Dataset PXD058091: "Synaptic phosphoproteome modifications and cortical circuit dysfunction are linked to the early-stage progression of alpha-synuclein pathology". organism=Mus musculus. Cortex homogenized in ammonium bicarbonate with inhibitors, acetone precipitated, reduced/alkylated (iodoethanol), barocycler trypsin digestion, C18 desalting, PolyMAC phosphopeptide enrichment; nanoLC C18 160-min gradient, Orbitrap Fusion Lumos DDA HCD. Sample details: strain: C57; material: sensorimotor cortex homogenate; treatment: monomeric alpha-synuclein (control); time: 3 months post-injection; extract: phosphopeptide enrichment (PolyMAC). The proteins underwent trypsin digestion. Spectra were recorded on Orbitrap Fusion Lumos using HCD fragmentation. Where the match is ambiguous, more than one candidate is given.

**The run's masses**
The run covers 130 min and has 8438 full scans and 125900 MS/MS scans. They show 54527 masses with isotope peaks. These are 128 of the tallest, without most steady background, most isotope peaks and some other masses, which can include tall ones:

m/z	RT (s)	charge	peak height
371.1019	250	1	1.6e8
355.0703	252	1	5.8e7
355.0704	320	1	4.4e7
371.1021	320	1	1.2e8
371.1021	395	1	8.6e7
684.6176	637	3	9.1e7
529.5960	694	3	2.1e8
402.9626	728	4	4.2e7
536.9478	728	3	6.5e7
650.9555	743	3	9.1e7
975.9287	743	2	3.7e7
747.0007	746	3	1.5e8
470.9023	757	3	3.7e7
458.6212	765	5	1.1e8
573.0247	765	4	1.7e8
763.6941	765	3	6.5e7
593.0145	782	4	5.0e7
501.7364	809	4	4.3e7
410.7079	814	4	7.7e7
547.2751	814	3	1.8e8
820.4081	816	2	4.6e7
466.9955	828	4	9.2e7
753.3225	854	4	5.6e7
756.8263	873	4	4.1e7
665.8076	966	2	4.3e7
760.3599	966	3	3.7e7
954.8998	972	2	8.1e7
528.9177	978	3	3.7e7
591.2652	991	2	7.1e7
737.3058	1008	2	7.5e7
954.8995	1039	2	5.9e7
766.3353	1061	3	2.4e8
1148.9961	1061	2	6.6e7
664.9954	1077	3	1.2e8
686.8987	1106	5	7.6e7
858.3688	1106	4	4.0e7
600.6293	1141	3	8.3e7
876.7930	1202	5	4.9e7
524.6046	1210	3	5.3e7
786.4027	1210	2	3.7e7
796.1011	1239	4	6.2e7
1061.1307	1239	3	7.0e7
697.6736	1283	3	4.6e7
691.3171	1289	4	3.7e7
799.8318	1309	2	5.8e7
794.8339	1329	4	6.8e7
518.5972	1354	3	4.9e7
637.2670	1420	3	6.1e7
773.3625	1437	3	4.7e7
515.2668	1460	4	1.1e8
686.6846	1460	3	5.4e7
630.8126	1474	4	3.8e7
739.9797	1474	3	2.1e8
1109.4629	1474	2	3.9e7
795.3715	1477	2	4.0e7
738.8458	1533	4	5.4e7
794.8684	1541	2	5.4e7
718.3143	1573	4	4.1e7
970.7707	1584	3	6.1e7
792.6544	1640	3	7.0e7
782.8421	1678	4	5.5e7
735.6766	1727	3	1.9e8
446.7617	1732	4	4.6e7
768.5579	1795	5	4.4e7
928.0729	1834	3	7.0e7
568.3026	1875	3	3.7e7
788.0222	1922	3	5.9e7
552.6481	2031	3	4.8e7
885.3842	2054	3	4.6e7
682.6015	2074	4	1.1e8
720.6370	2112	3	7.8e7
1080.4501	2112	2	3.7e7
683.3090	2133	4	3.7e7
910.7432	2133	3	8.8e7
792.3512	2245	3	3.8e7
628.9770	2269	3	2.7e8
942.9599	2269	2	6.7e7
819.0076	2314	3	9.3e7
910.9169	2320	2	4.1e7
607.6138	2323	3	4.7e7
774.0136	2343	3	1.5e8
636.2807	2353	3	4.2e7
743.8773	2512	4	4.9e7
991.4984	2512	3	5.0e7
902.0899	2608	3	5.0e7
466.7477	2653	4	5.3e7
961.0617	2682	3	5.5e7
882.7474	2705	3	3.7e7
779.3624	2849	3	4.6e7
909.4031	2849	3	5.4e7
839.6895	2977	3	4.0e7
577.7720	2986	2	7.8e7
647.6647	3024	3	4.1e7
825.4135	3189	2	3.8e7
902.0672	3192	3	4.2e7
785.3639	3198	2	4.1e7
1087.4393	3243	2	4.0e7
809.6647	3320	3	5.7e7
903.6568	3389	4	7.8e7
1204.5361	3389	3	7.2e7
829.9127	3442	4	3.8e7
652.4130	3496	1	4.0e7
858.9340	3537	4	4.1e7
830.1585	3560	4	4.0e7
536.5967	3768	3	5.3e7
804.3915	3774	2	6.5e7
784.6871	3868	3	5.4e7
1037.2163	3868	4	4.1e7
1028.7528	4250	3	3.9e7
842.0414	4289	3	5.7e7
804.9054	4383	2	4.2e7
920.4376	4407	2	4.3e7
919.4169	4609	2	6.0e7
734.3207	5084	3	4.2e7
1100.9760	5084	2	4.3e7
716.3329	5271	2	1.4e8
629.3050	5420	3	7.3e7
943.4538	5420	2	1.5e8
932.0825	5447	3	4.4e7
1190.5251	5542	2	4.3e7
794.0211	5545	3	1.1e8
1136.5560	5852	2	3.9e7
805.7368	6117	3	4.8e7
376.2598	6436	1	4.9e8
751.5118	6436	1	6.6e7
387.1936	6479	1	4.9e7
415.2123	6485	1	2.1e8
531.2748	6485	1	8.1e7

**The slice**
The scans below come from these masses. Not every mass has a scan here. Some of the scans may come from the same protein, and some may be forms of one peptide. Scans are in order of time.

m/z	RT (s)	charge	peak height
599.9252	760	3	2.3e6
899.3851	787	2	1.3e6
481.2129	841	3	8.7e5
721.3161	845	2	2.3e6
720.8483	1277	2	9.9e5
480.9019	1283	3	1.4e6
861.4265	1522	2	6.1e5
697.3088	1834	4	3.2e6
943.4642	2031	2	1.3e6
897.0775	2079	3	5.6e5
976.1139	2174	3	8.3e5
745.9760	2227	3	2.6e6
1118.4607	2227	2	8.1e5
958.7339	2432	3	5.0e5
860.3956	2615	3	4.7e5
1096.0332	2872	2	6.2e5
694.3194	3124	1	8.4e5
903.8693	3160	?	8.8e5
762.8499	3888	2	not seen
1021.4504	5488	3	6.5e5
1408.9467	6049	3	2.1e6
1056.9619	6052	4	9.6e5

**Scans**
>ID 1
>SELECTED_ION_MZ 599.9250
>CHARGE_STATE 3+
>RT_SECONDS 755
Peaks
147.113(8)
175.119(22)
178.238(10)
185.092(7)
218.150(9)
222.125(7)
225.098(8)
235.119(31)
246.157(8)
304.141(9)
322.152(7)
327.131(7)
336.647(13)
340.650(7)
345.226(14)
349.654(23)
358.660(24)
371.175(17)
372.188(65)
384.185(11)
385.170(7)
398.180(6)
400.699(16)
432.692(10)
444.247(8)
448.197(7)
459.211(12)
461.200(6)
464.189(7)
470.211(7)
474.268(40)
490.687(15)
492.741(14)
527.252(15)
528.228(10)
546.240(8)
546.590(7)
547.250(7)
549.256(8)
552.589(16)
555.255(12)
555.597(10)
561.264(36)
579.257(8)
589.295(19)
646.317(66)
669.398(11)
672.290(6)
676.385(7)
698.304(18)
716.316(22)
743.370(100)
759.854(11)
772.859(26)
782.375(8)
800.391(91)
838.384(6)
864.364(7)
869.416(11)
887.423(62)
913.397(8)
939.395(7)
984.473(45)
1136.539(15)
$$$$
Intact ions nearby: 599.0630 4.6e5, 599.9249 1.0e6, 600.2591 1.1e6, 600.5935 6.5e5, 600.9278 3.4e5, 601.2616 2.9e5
Match: HPSHSTS[Phospho]PSGPGDEVAR (0.90); HPSHST[Phospho]SPSGPGDEVAR (0.05)
From: Arfaptin-2 (Arfip2, Q8K221)
Matched peaks, taking the likeliest candidate:
175.12	y1
185.09	int. PS
225.10	int. SH
235.12	b2
246.16	y2
304.14	b3-H2O
322.15	b3
327.13	int. GPGD
345.23	y3
358.66	b7-H3PO4^2
372.19	y7^2
400.70	y8^2
459.21	b4
474.27	y4
490.69	b9-H2O^2
492.74	y10^2
527.25	y11-H3PO4^2
528.23	b5-H2O
546.24	b5
589.30	y5
646.32	y6
716.32	b7-H3PO4
743.37	y7
782.38	y8-H2O
800.39	y8
869.42	y9-H2O
887.42	y9
984.47	y10

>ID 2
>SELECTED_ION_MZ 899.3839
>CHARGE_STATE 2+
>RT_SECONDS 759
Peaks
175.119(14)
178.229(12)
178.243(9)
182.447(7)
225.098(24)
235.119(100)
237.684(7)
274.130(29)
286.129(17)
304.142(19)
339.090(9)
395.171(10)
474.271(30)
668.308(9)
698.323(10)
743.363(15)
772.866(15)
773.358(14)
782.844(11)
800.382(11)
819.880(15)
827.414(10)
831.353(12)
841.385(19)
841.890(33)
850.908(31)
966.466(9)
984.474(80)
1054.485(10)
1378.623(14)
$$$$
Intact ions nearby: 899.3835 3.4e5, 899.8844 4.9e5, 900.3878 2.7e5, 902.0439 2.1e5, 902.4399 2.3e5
The same neutral mass as scan 1, in a different charge state and at about the same time. Shared peaks include scan 1's b2, y1, y4, y7, y8 and y10.
Match: HPSHSTS[Phospho]PSGPGDEVAR (0.75); HPS[Phospho]HSTSPSGPGDEVAR (0.10); HPSHS[Phospho]TSPSGPGDEVAR (0.10)
From: Arfaptin-2 (Arfip2, Q8K221)
Matched peaks, taking the likeliest candidate:
175.12	y1
225.10	int. SH
235.12	b2
304.14	b3-H2O
474.27	y4
743.36	y7
800.38	y8
966.47	y10-H2O
984.47	y10
1054.49	b11-H3PO4
1378.62	y14-H3PO4

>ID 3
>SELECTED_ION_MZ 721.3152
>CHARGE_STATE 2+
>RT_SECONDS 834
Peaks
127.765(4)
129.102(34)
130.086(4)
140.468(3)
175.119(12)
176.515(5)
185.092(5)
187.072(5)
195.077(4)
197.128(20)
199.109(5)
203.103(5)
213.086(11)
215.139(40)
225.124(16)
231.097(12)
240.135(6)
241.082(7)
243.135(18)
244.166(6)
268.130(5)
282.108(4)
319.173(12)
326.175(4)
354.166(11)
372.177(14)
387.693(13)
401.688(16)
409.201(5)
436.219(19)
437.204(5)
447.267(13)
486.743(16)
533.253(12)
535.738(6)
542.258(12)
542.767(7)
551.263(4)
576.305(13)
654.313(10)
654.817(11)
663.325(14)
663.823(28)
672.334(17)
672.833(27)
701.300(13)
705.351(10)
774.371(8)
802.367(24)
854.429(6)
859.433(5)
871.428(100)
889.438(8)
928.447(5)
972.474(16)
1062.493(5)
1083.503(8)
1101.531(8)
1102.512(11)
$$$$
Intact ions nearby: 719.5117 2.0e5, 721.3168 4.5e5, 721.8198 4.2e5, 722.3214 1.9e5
Match: ELETPS[Phospho]EEKSGR (0.99)
From: Brevican core protein (Bcan, Q61361)
Matched peaks:
175.12	y1
199.11	int. TP
203.10	int. ET-CO
213.09	int. ET-H2O
215.14	a2
225.12	b2-H2O
231.10	int. ET
243.14	b2
319.17	y3
354.17	b3-H2O
372.18	b3
387.69	y7-H3PO4^2
436.22	y8-H3PO4^2
447.27	y4
486.74	y9-H3PO4^2
535.74	y9^2
551.26	y10-H3PO4^2
576.31	y5
672.33	prec-H3PO4^2
672.83	prec-H3PO4^2 13C
705.35	y6
774.37	y7-H3PO4
871.43	y8-H3PO4
972.47	y9-H3PO4
1101.53	y10-H3PO4

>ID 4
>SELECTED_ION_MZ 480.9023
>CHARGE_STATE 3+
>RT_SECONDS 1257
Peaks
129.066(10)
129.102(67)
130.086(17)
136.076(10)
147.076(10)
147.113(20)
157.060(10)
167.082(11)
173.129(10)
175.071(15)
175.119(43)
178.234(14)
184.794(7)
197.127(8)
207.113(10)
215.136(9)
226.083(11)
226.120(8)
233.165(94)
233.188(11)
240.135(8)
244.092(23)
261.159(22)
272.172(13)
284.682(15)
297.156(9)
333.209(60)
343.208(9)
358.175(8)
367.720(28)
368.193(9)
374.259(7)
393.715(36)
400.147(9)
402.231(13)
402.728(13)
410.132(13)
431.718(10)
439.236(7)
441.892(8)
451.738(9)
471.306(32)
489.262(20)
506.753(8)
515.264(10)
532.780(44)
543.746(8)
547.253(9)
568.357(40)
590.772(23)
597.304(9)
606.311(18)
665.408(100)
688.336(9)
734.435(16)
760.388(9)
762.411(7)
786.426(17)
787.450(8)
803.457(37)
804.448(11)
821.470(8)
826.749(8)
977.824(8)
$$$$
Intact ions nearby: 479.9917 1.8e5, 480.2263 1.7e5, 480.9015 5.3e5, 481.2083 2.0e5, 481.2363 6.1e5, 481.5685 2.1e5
Match: LFSSSSS[Phospho]PPPAKR (0.98)
From: C-Jun-amino-terminal kinase-interacting protein 3 (Mapk8ip3, Q9ESN9)
Matched peaks:
147.08	int. SS-CO
157.06	int. SS-H2O
175.07	int. SS
175.12	y1
233.17	a2
261.16	b2
284.68	y5^2
333.21	y6^2
367.72	y7-H3PO4^2
471.31	y4
547.25	y10^2
568.36	y5
590.77	y11^2
665.41	y6
734.44	y7-H3PO4
821.47	y8-H3PO4

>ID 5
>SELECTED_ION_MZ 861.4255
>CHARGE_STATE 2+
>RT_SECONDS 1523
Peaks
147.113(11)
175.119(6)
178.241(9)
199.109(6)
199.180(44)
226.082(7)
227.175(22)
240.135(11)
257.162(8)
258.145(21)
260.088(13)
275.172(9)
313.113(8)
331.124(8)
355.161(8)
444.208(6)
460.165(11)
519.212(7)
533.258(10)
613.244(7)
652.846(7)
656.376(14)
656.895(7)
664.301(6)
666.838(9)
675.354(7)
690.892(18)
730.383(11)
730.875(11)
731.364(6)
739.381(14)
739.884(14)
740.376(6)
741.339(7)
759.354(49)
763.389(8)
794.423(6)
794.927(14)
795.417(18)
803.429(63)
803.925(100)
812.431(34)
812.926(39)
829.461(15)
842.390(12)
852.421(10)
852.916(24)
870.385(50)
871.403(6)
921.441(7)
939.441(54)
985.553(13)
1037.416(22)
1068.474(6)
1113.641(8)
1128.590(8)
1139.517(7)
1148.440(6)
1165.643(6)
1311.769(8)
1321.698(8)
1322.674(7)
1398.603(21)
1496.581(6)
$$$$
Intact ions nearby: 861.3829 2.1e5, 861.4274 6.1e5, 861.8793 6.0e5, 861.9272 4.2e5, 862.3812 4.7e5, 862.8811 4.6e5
Match: QDS[Phospho]PTKRPALC[Carbamidomethyl]IQK (0.98)
From: Small G protein signaling modulator 1 (Sgsm1, Q8BPQ7)
Matched peaks:
147.11	y1
226.08	b2-H2O
257.16	y2-H2O
258.15	y2-NH3
275.17	y2
313.11	b3-H3PO4
656.38	y11^2
675.35	b12-H3PO4^2
690.89	y12-H3PO4^2
730.88	y12-H2O^2
731.36	y12-NH3^2
739.38	b13-H3PO4^2
739.88	y12^2
795.42	b7-H3PO4
812.43	prec-H3PO4^2
812.93	prec-H3PO4^2 13C
829.46	y7
852.42	prec-H2O^2
852.92	prec-NH3^2
985.55	y8
1113.64	y9
1311.77	y11

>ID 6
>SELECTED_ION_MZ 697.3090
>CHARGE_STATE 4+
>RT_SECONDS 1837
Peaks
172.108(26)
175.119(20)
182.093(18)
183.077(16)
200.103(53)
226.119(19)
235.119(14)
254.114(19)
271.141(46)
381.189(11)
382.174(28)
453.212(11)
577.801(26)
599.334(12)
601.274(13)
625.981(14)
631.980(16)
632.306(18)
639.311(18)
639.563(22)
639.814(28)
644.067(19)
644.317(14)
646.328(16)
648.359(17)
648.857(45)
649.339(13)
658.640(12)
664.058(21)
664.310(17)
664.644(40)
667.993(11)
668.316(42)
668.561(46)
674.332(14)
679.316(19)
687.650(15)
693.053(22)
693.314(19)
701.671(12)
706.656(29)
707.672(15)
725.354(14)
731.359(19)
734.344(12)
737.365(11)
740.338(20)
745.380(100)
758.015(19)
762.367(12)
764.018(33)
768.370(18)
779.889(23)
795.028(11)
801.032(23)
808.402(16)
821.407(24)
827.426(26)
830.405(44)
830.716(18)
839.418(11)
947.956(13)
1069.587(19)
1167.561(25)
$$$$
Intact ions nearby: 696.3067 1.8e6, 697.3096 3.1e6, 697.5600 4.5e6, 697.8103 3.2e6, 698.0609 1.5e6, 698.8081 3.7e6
Match: QAAQATGS[Phospho]PHTS[Phospho]PTHGGGRPMPMPVR (0.70); QAAQAT[Phospho]GSPHTS[Phospho]PTHGGGRPMPMPVR (0.10); other (0.20)
From: Dystrobrevin (Dtnb, G3UXK0)
Matched peaks, taking the likeliest candidate:
172.11	a2
175.12	y1
182.09	b2-H2O
183.08	b2-NH3
200.10	b2
254.11	b3-NH3
271.14	b3
381.19	b4-H2O
382.17	b4-NH3
453.21	b5-NH3
577.80	y11^2
599.33	y5
646.33	y12^2
664.64	y18^3
693.05	prec-NH3^4
745.38	y14^2
779.89	y15-H3PO4^2
827.43	y7

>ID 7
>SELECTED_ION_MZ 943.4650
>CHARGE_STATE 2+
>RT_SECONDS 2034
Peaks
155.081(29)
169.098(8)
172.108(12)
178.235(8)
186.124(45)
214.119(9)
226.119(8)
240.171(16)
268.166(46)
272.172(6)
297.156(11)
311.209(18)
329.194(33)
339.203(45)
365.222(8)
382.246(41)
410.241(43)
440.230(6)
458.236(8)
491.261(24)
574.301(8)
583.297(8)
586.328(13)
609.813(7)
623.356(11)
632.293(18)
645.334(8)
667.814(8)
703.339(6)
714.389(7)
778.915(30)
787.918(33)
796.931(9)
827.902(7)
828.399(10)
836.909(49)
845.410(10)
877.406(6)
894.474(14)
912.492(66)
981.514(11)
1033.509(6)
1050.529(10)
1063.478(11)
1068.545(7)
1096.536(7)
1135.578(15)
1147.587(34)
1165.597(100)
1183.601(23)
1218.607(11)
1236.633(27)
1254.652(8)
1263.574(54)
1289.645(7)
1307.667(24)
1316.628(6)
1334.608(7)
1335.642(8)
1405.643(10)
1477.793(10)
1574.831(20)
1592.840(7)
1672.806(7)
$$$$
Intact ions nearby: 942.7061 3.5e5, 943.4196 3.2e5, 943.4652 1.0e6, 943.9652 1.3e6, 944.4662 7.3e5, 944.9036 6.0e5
Match: NVPGLAAPSS[Phospho]PTQKEGPR (0.98)
From: Serine/threonine-protein phosphatase 6 regulatory subunit 2 (Ppp6r2, Q8R3Q2)
Matched peaks:
155.08	int. PG
169.10	int. AP
186.12	a2
214.12	b2
268.17	int. PGL
272.17	y2
329.19	y3
339.20	int. PGLA
410.24	int. PGLAA
440.23	y4-H2O
458.24	y4
491.26	y9-H3PO4^2
583.30	y11-H3PO4^2
586.33	y5
623.36	b7
632.29	y11^2
667.81	y12^2
714.39	y6
787.92	y16-H3PO4^2
827.90	y16-H2O^2
828.40	y16-NH3^2
836.91	y16^2
894.47	prec-H3PO4^2
912.49	y8
981.51	y9-H3PO4
1068.55	y10-H3PO4
1165.60	y11-H3PO4
1236.63	y12-H3PO4
1263.57	y11
1307.67	y13-H3PO4
1334.61	y12
1405.64	y13
1574.83	y16-H3PO4
1672.81	y16

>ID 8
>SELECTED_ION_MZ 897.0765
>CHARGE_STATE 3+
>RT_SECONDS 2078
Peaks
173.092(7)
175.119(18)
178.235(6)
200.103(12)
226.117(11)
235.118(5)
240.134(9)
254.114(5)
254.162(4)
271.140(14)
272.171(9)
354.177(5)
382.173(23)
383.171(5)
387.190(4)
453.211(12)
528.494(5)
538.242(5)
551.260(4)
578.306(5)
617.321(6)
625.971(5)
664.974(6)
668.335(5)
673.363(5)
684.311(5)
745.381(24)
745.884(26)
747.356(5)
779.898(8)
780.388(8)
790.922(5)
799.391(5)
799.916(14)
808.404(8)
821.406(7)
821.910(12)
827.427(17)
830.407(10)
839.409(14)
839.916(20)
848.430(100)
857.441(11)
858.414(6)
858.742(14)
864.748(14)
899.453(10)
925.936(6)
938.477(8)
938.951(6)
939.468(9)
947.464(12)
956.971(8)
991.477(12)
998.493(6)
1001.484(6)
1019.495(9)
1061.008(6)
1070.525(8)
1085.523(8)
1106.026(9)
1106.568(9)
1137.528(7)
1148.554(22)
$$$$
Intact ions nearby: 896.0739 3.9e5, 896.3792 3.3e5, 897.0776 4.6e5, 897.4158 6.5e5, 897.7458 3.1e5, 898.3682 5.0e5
Match: [Gln->pyro-Glu]-QAAQATGSPHTS[Phospho]PTHGGGRPMPMPVR (0.80); other (0.20)
From: Dystrobrevin (Dtnb, G3UXK0), if the peptide is right
Matched peaks:
175.12	y1
226.12	a3
254.11	b3
271.14	int. AAQ
354.18	a4
382.17	b4
453.21	b5
745.38	y14^2
745.88	y14^2 13C
779.90	y15-H3PO4^2
827.43	y7
830.41	y16-H3PO4^2
947.46	y18-H3PO4^2
1019.50	y20-H3PO4^2

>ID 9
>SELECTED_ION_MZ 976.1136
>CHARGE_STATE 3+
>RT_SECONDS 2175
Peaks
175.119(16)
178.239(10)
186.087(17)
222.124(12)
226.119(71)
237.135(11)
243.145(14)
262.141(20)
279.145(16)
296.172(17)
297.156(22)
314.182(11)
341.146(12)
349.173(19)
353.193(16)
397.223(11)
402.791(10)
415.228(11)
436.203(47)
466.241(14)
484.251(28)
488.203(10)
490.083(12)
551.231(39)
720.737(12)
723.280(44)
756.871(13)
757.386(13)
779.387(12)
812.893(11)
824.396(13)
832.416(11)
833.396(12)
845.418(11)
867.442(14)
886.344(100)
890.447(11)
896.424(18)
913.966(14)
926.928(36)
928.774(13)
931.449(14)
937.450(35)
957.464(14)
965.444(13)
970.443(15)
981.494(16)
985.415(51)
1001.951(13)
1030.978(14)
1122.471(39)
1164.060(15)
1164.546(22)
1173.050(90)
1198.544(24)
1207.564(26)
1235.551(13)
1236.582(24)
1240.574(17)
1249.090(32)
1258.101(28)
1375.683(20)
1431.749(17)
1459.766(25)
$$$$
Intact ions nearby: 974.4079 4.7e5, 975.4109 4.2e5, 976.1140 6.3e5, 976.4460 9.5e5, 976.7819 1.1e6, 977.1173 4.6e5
Match: ANKTS[Phospho]PTSGEGTRPGGIIHVYGDDSSDK (0.85); ANKTSPTS[Phospho]GEGTRPGGIIHVYGDDSSDK (0.05)
From: C-Jun-amino-terminal kinase-interacting protein 3 (Mapk8ip3, Q9ESN9)
Matched peaks, taking the likeliest candidate:
186.09	b2
237.14	int. HV
243.15	int. NK
262.14	y2
296.17	b3-H2O
297.16	b3-NH3
314.18	b3
349.17	y3
397.22	b4-H2O
415.23	b4
436.20	y4
484.25	b5-H3PO4
551.23	y5
723.28	y7
886.34	y8
937.45	y18^2
970.44	prec-NH3^3
985.42	y9
1122.47	y10
1164.06	y23-H2O^2
1164.55	y23-NH3^2
1173.05	y23^2
1207.56	y24-H3PO4^2
1235.55	y11
1240.57	b25-H3PO4^2
1258.10	y25-H3PO4^2

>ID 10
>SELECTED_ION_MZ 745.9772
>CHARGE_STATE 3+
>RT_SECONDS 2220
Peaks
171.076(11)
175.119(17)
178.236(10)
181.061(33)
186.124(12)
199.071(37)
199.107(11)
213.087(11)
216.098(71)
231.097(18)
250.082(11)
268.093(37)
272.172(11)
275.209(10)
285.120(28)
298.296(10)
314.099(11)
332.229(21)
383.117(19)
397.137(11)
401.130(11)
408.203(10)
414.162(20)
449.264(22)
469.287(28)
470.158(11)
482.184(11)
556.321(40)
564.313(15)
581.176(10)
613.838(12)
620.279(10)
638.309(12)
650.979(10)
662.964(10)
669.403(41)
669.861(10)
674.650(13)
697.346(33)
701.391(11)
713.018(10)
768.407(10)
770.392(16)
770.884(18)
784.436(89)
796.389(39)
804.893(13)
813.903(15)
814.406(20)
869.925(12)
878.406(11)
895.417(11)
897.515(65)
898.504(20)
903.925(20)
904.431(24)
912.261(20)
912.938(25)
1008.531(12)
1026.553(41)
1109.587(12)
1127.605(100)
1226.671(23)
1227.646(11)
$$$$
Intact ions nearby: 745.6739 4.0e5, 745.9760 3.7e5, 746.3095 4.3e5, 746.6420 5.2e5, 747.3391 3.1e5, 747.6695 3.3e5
Match: SQS[Phospho]ESS[Phospho]DEVTELDLSHGKK (0.85); SQS[Phospho]ES[Phospho]SDEVTELDLSHGKK (0.10)
From: C2 domain-containing protein 5 (C2cd5, A0A0N4SW93)
Matched peaks, taking the likeliest candidate:
186.12	int. GK
199.07	b2-NH3
213.09	int. TE-H2O
216.10	b2
231.10	int. TE
275.21	y2
285.12	b3-H3PO4
332.23	y3
414.16	b4-H3PO4
449.26	y8^2
469.29	y4
556.32	y5
564.31	y10^2
613.84	y11^2
669.40	y6
770.39	y14-H3PO4^2
784.44	y7
813.90	y15-H3PO4^2
814.41	y15-H3PO4^2 13C
897.52	y8
912.26	b8-H3PO4
1008.53	y9-H2O
1026.55	y9
1109.59	y10-H2O
1127.61	y10
1226.67	y11

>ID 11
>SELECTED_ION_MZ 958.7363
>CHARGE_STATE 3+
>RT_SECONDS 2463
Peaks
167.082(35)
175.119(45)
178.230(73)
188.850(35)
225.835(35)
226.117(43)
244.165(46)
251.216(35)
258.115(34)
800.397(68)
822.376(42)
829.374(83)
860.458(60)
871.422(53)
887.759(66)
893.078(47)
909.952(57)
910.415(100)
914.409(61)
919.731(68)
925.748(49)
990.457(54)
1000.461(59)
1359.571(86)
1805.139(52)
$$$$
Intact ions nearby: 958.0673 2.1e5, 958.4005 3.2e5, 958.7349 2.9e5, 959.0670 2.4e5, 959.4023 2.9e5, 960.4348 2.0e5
Match: RSPQGSSES[Phospho]TSSDKEDDEATDYVFR with an M+1 precursor (0.25); RSPQGSSESTSS[Phospho]DKEDDEATDYVFR with an M+1 precursor (0.20); RSPQGSSESTS[Phospho]SDKEDDEATDYVFR with an M+1 precursor (0.20); RSPQGSSEST[Phospho]SSDKEDDEATDYVFR with an M+1 precursor (0.15); other (0.20)
From: Small G protein signaling modulator 1 (Sgsm1, Q8BPQ7), if the peptide is right
Matched peaks, taking the likeliest candidate:
175.12	y1
800.40	y6
829.37	b8
871.42	y7
925.75	prec-H3PO4^3
1000.46	y8
1359.57	y11

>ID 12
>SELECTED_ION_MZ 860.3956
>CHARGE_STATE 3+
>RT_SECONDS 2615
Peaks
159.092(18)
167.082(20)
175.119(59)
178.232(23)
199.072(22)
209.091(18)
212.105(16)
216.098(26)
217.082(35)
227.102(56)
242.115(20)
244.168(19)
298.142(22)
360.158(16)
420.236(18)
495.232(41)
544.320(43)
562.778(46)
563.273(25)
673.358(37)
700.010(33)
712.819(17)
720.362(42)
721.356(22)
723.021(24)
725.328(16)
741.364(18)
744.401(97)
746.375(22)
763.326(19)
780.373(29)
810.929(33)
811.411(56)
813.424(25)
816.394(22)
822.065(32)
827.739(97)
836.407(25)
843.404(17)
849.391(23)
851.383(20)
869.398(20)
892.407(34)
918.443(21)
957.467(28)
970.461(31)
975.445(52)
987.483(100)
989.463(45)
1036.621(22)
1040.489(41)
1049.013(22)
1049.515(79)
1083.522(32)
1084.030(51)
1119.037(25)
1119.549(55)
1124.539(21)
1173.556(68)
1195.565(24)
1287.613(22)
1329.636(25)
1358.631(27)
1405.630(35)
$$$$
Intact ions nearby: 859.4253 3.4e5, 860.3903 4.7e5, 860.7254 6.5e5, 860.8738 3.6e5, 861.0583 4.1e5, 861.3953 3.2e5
Match: [Acetyl]-TTAS[Phospho]PSQVRQNYHQDAEAAINR (0.95)
From: Ferritin heavy chain (Fth1, P09528)
Matched peaks:
175.12	y1
227.10	b2-H2O
298.14	b3-H2O
544.32	y5
562.78	y10^2
673.36	y6
744.40	y7
827.74	prec-H3PO4^3
843.40	y14^2
869.40	b15-H3PO4^2
970.46	y9-NH3
987.48	y9
1040.49	b19-H3PO4^2
1049.01	y18^2
1083.52	y19-H3PO4^2
1084.03	y19-H3PO4^2 13C
1119.04	y20-H3PO4^2
1124.54	y10
1287.61	y11

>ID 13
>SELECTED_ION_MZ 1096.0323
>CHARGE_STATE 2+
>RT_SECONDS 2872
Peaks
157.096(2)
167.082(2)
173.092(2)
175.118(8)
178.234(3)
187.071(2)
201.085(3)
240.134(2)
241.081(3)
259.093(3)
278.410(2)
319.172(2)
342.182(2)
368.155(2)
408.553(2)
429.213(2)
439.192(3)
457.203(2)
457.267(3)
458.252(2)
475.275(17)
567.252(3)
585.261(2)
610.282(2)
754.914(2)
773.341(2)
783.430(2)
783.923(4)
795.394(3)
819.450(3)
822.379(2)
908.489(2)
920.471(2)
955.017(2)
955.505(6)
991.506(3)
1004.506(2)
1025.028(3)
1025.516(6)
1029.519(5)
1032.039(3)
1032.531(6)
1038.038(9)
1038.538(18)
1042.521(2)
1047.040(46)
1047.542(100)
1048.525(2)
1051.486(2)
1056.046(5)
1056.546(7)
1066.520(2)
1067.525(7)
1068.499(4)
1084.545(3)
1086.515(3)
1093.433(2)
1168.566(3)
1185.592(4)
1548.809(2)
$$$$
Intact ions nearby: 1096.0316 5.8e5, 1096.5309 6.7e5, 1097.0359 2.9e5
Match: SPSGGAAGPLLTPSQS[Phospho]LDGSRR (0.45); SPSGGAAGPLLTPS[Phospho]QSLDGSRR (0.25); SPSGGAAGPLLT[Phospho]PSQSLDGSRR (0.20)
From: BTB/POZ domain-containing protein KCTD12 (Kctd12, Q6WVG3)
Matched peaks, taking the likeliest candidate:
157.10	a2
167.08	b2-H2O
175.12	y1
368.16	b5-H2O
439.19	b6-H2O
457.20	b6
457.27	y4-H2O
458.25	y4-NH3
475.28	y4
567.25	b8-H2O
585.26	b8
754.91	y14-H3PO4^2
783.43	y15-H3PO4^2
795.39	b10
908.49	b11
991.51	b12-H2O
1047.04	prec-H3PO4^2
1047.54	prec-H3PO4^2 13C
1084.55	y10-H3PO4
1185.59	y11-H3PO4

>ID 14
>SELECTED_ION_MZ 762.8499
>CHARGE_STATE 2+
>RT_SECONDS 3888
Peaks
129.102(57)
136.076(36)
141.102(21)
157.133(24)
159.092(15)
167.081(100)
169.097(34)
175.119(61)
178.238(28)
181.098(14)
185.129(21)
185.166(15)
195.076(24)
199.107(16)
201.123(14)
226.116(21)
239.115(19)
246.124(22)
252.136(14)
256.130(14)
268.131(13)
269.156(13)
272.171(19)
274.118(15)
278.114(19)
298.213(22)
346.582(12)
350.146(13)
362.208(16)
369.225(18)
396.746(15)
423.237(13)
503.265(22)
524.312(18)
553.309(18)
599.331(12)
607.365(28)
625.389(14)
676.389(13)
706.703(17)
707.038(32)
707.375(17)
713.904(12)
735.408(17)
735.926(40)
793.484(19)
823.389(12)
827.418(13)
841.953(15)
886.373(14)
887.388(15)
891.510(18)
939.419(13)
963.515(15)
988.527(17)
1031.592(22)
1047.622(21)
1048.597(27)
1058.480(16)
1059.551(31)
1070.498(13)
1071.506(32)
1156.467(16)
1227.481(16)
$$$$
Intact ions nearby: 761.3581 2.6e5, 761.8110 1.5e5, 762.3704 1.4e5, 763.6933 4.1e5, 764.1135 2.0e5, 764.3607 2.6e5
Match: AILAFEC[Carbamidomethyl]S[Phospho]PSPPR (0.98)
From: XK-related protein 4 (Xkr4, Q5GH67)
Matched peaks:
157.13	a2
175.12	y1
185.13	b2
272.17	y2
298.21	b3
369.23	y3
553.31	y5
1156.47	b10
1227.48	y10

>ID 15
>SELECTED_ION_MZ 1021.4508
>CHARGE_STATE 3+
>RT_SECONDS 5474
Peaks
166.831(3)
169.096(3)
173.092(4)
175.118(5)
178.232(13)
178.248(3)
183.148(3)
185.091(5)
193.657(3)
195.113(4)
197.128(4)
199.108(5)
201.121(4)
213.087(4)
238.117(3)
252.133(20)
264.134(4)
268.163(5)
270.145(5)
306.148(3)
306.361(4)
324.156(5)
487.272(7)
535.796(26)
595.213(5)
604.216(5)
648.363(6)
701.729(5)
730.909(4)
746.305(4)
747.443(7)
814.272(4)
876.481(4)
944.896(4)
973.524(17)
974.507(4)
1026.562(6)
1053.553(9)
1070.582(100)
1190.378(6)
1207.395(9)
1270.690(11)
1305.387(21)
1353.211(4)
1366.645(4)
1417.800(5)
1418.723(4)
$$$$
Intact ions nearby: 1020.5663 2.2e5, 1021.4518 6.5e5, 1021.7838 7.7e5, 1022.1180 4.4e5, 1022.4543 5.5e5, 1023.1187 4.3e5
Match: FGQS[Phospho]PSC[Carbamidomethyl]AC[Carbamidomethyl]DDPATAFSLPPEVATSTLR (0.80); FGQSPS[Phospho]C[Carbamidomethyl]AC[Carbamidomethyl]DDPATAFSLPPEVATSTLR (0.10)
From: XK-related protein 4 (Xkr4, Q5GH67)
Matched peaks, taking the likeliest candidate:
169.10	int. PA
173.09	int. AT
175.12	y1
185.09	int. PS
195.11	int. PP
201.12	int. SL
213.09	int. DP
252.13	int. PAT-H2O
270.15	int. PAT
324.16	int. PPE
487.27	y9^2
535.80	y10^2
648.36	y6
746.31	b7-H3PO4
747.44	y7
876.48	y8
973.52	y9
1053.55	y10-NH3
1070.58	y10
1190.38	b10
1207.40	b11-H3PO4
1270.69	y12
1305.39	b11

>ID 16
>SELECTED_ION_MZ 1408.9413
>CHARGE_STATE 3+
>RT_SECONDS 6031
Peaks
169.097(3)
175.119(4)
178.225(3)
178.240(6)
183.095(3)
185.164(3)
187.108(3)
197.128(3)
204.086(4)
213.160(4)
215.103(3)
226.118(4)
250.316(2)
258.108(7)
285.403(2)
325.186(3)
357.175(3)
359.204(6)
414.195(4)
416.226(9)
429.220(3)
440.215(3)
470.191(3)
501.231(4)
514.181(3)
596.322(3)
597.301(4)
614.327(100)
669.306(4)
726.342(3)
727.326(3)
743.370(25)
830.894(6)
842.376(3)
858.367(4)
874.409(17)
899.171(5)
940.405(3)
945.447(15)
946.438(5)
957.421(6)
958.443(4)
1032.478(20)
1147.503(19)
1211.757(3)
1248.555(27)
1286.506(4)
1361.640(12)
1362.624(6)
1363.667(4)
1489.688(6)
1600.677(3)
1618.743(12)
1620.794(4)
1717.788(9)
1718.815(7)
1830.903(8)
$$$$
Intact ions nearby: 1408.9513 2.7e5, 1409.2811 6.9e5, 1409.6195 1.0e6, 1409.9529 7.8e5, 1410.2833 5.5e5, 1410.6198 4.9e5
Match: DVAGASWGNVS[Phospho]GEEEEEEDGPAVLVEQLTDSAMEPTGPSR (0.90)
From: Guanine nucleotide-binding protein-like 1 (Gnl1, P36916)
Matched peaks:
169.10	int. PA
175.12	y1
185.16	int. VL-CO
187.11	a2
213.16	int. VL
215.10	b2
226.12	int. GPA
258.11	int. EQ
325.19	int. GPAV
357.18	int. VEQ
359.20	y3
414.20	b5
416.23	y4
440.22	int. PTGPS
501.23	b6
596.32	y6-H2O
597.30	y6-NH3
614.33	y6
669.31	b7-H2O
726.34	y7-NH3
743.37	y7
858.37	b9
874.41	y8
945.45	y9
1032.48	y10
1147.50	y11
1248.56	y12
1361.64	y13
1489.69	y14
1618.74	y15
1830.90	y17

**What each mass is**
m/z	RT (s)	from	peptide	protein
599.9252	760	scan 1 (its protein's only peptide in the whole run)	HPSHSTS[Phospho]PSGPGDEVAR (site uncertain)	Arfip2 (rests on one peptide)
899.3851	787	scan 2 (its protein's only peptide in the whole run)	HPSHSTS[Phospho]PSGPGDEVAR (site uncertain)	Arfip2 (rests on one peptide)
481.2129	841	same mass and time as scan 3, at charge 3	ELETPS[Phospho]EEKSGR	Bcan
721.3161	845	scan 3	ELETPS[Phospho]EEKSGR	Bcan
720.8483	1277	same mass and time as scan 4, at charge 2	LFSSSSS[Phospho]PPPAKR	Mapk8ip3
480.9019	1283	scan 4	LFSSSSS[Phospho]PPPAKR	Mapk8ip3
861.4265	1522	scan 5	QDS[Phospho]PTKRPALC[Carbamidomethyl]IQK	Sgsm1
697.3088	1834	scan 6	QAAQATGS[Phospho]PHTS[Phospho]PTHGGGRPMPMPVR (site uncertain)	Dtnb
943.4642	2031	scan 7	NVPGLAAPSS[Phospho]PTQKEGPR	Ppp6r2
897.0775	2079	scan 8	[Gln->pyro-Glu]-QAAQATGSPHTS[Phospho]PTHGGGRPMPMPVR (uncertain)	Dtnb, if the peptide is right
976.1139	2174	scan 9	ANKTS[Phospho]PTSGEGTRPGGIIHVYGDDSSDK (site uncertain)	Mapk8ip3
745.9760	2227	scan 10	SQS[Phospho]ESS[Phospho]DEVTELDLSHGKK (site uncertain)	C2cd5
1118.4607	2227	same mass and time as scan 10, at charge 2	SQS[Phospho]ESS[Phospho]DEVTELDLSHGKK (site uncertain)	C2cd5
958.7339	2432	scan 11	RSPQGSSES[Phospho]TSSDKEDDEATDYVFR with an M+1 precursor (only a guess)	Sgsm1, if the peptide is right
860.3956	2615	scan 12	[Acetyl]-TTAS[Phospho]PSQVRQNYHQDAEAAINR	Fth1
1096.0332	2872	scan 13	SPSGGAAGPLLTPSQS[Phospho]LDGSRR (site uncertain)	Kctd12
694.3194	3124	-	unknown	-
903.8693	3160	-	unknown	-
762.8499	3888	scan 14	AILAFEC[Carbamidomethyl]S[Phospho]PSPPR	Xkr4
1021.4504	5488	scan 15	FGQS[Phospho]PSC[Carbamidomethyl]AC[Carbamidomethyl]DDPATAFSLPPEVATSTLR (site uncertain)	Xkr4
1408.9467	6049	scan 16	DVAGASWGNVS[Phospho]GEEEEEEDGPAVLVEQLTDSAMEPTGPSR	Gnl1
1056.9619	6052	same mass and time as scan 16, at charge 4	DVAGASWGNVS[Phospho]GEEEEEEDGPAVLVEQLTDSAMEPTGPSR	Gnl1

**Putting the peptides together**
- Scans 4 and 9: 2 peptides of C-Jun-amino-terminal kinase-interacting protein 3 (Mapk8ip3, Q9ESN9). These scans cover residues 580-592 and 1188-1215 of its 1337 residues.
- Scans 14 and 15: 2 peptides of XK-related protein 4 (Xkr4, Q5GH67). These scans cover residues 517-544 and 616-628 of its 647 residues.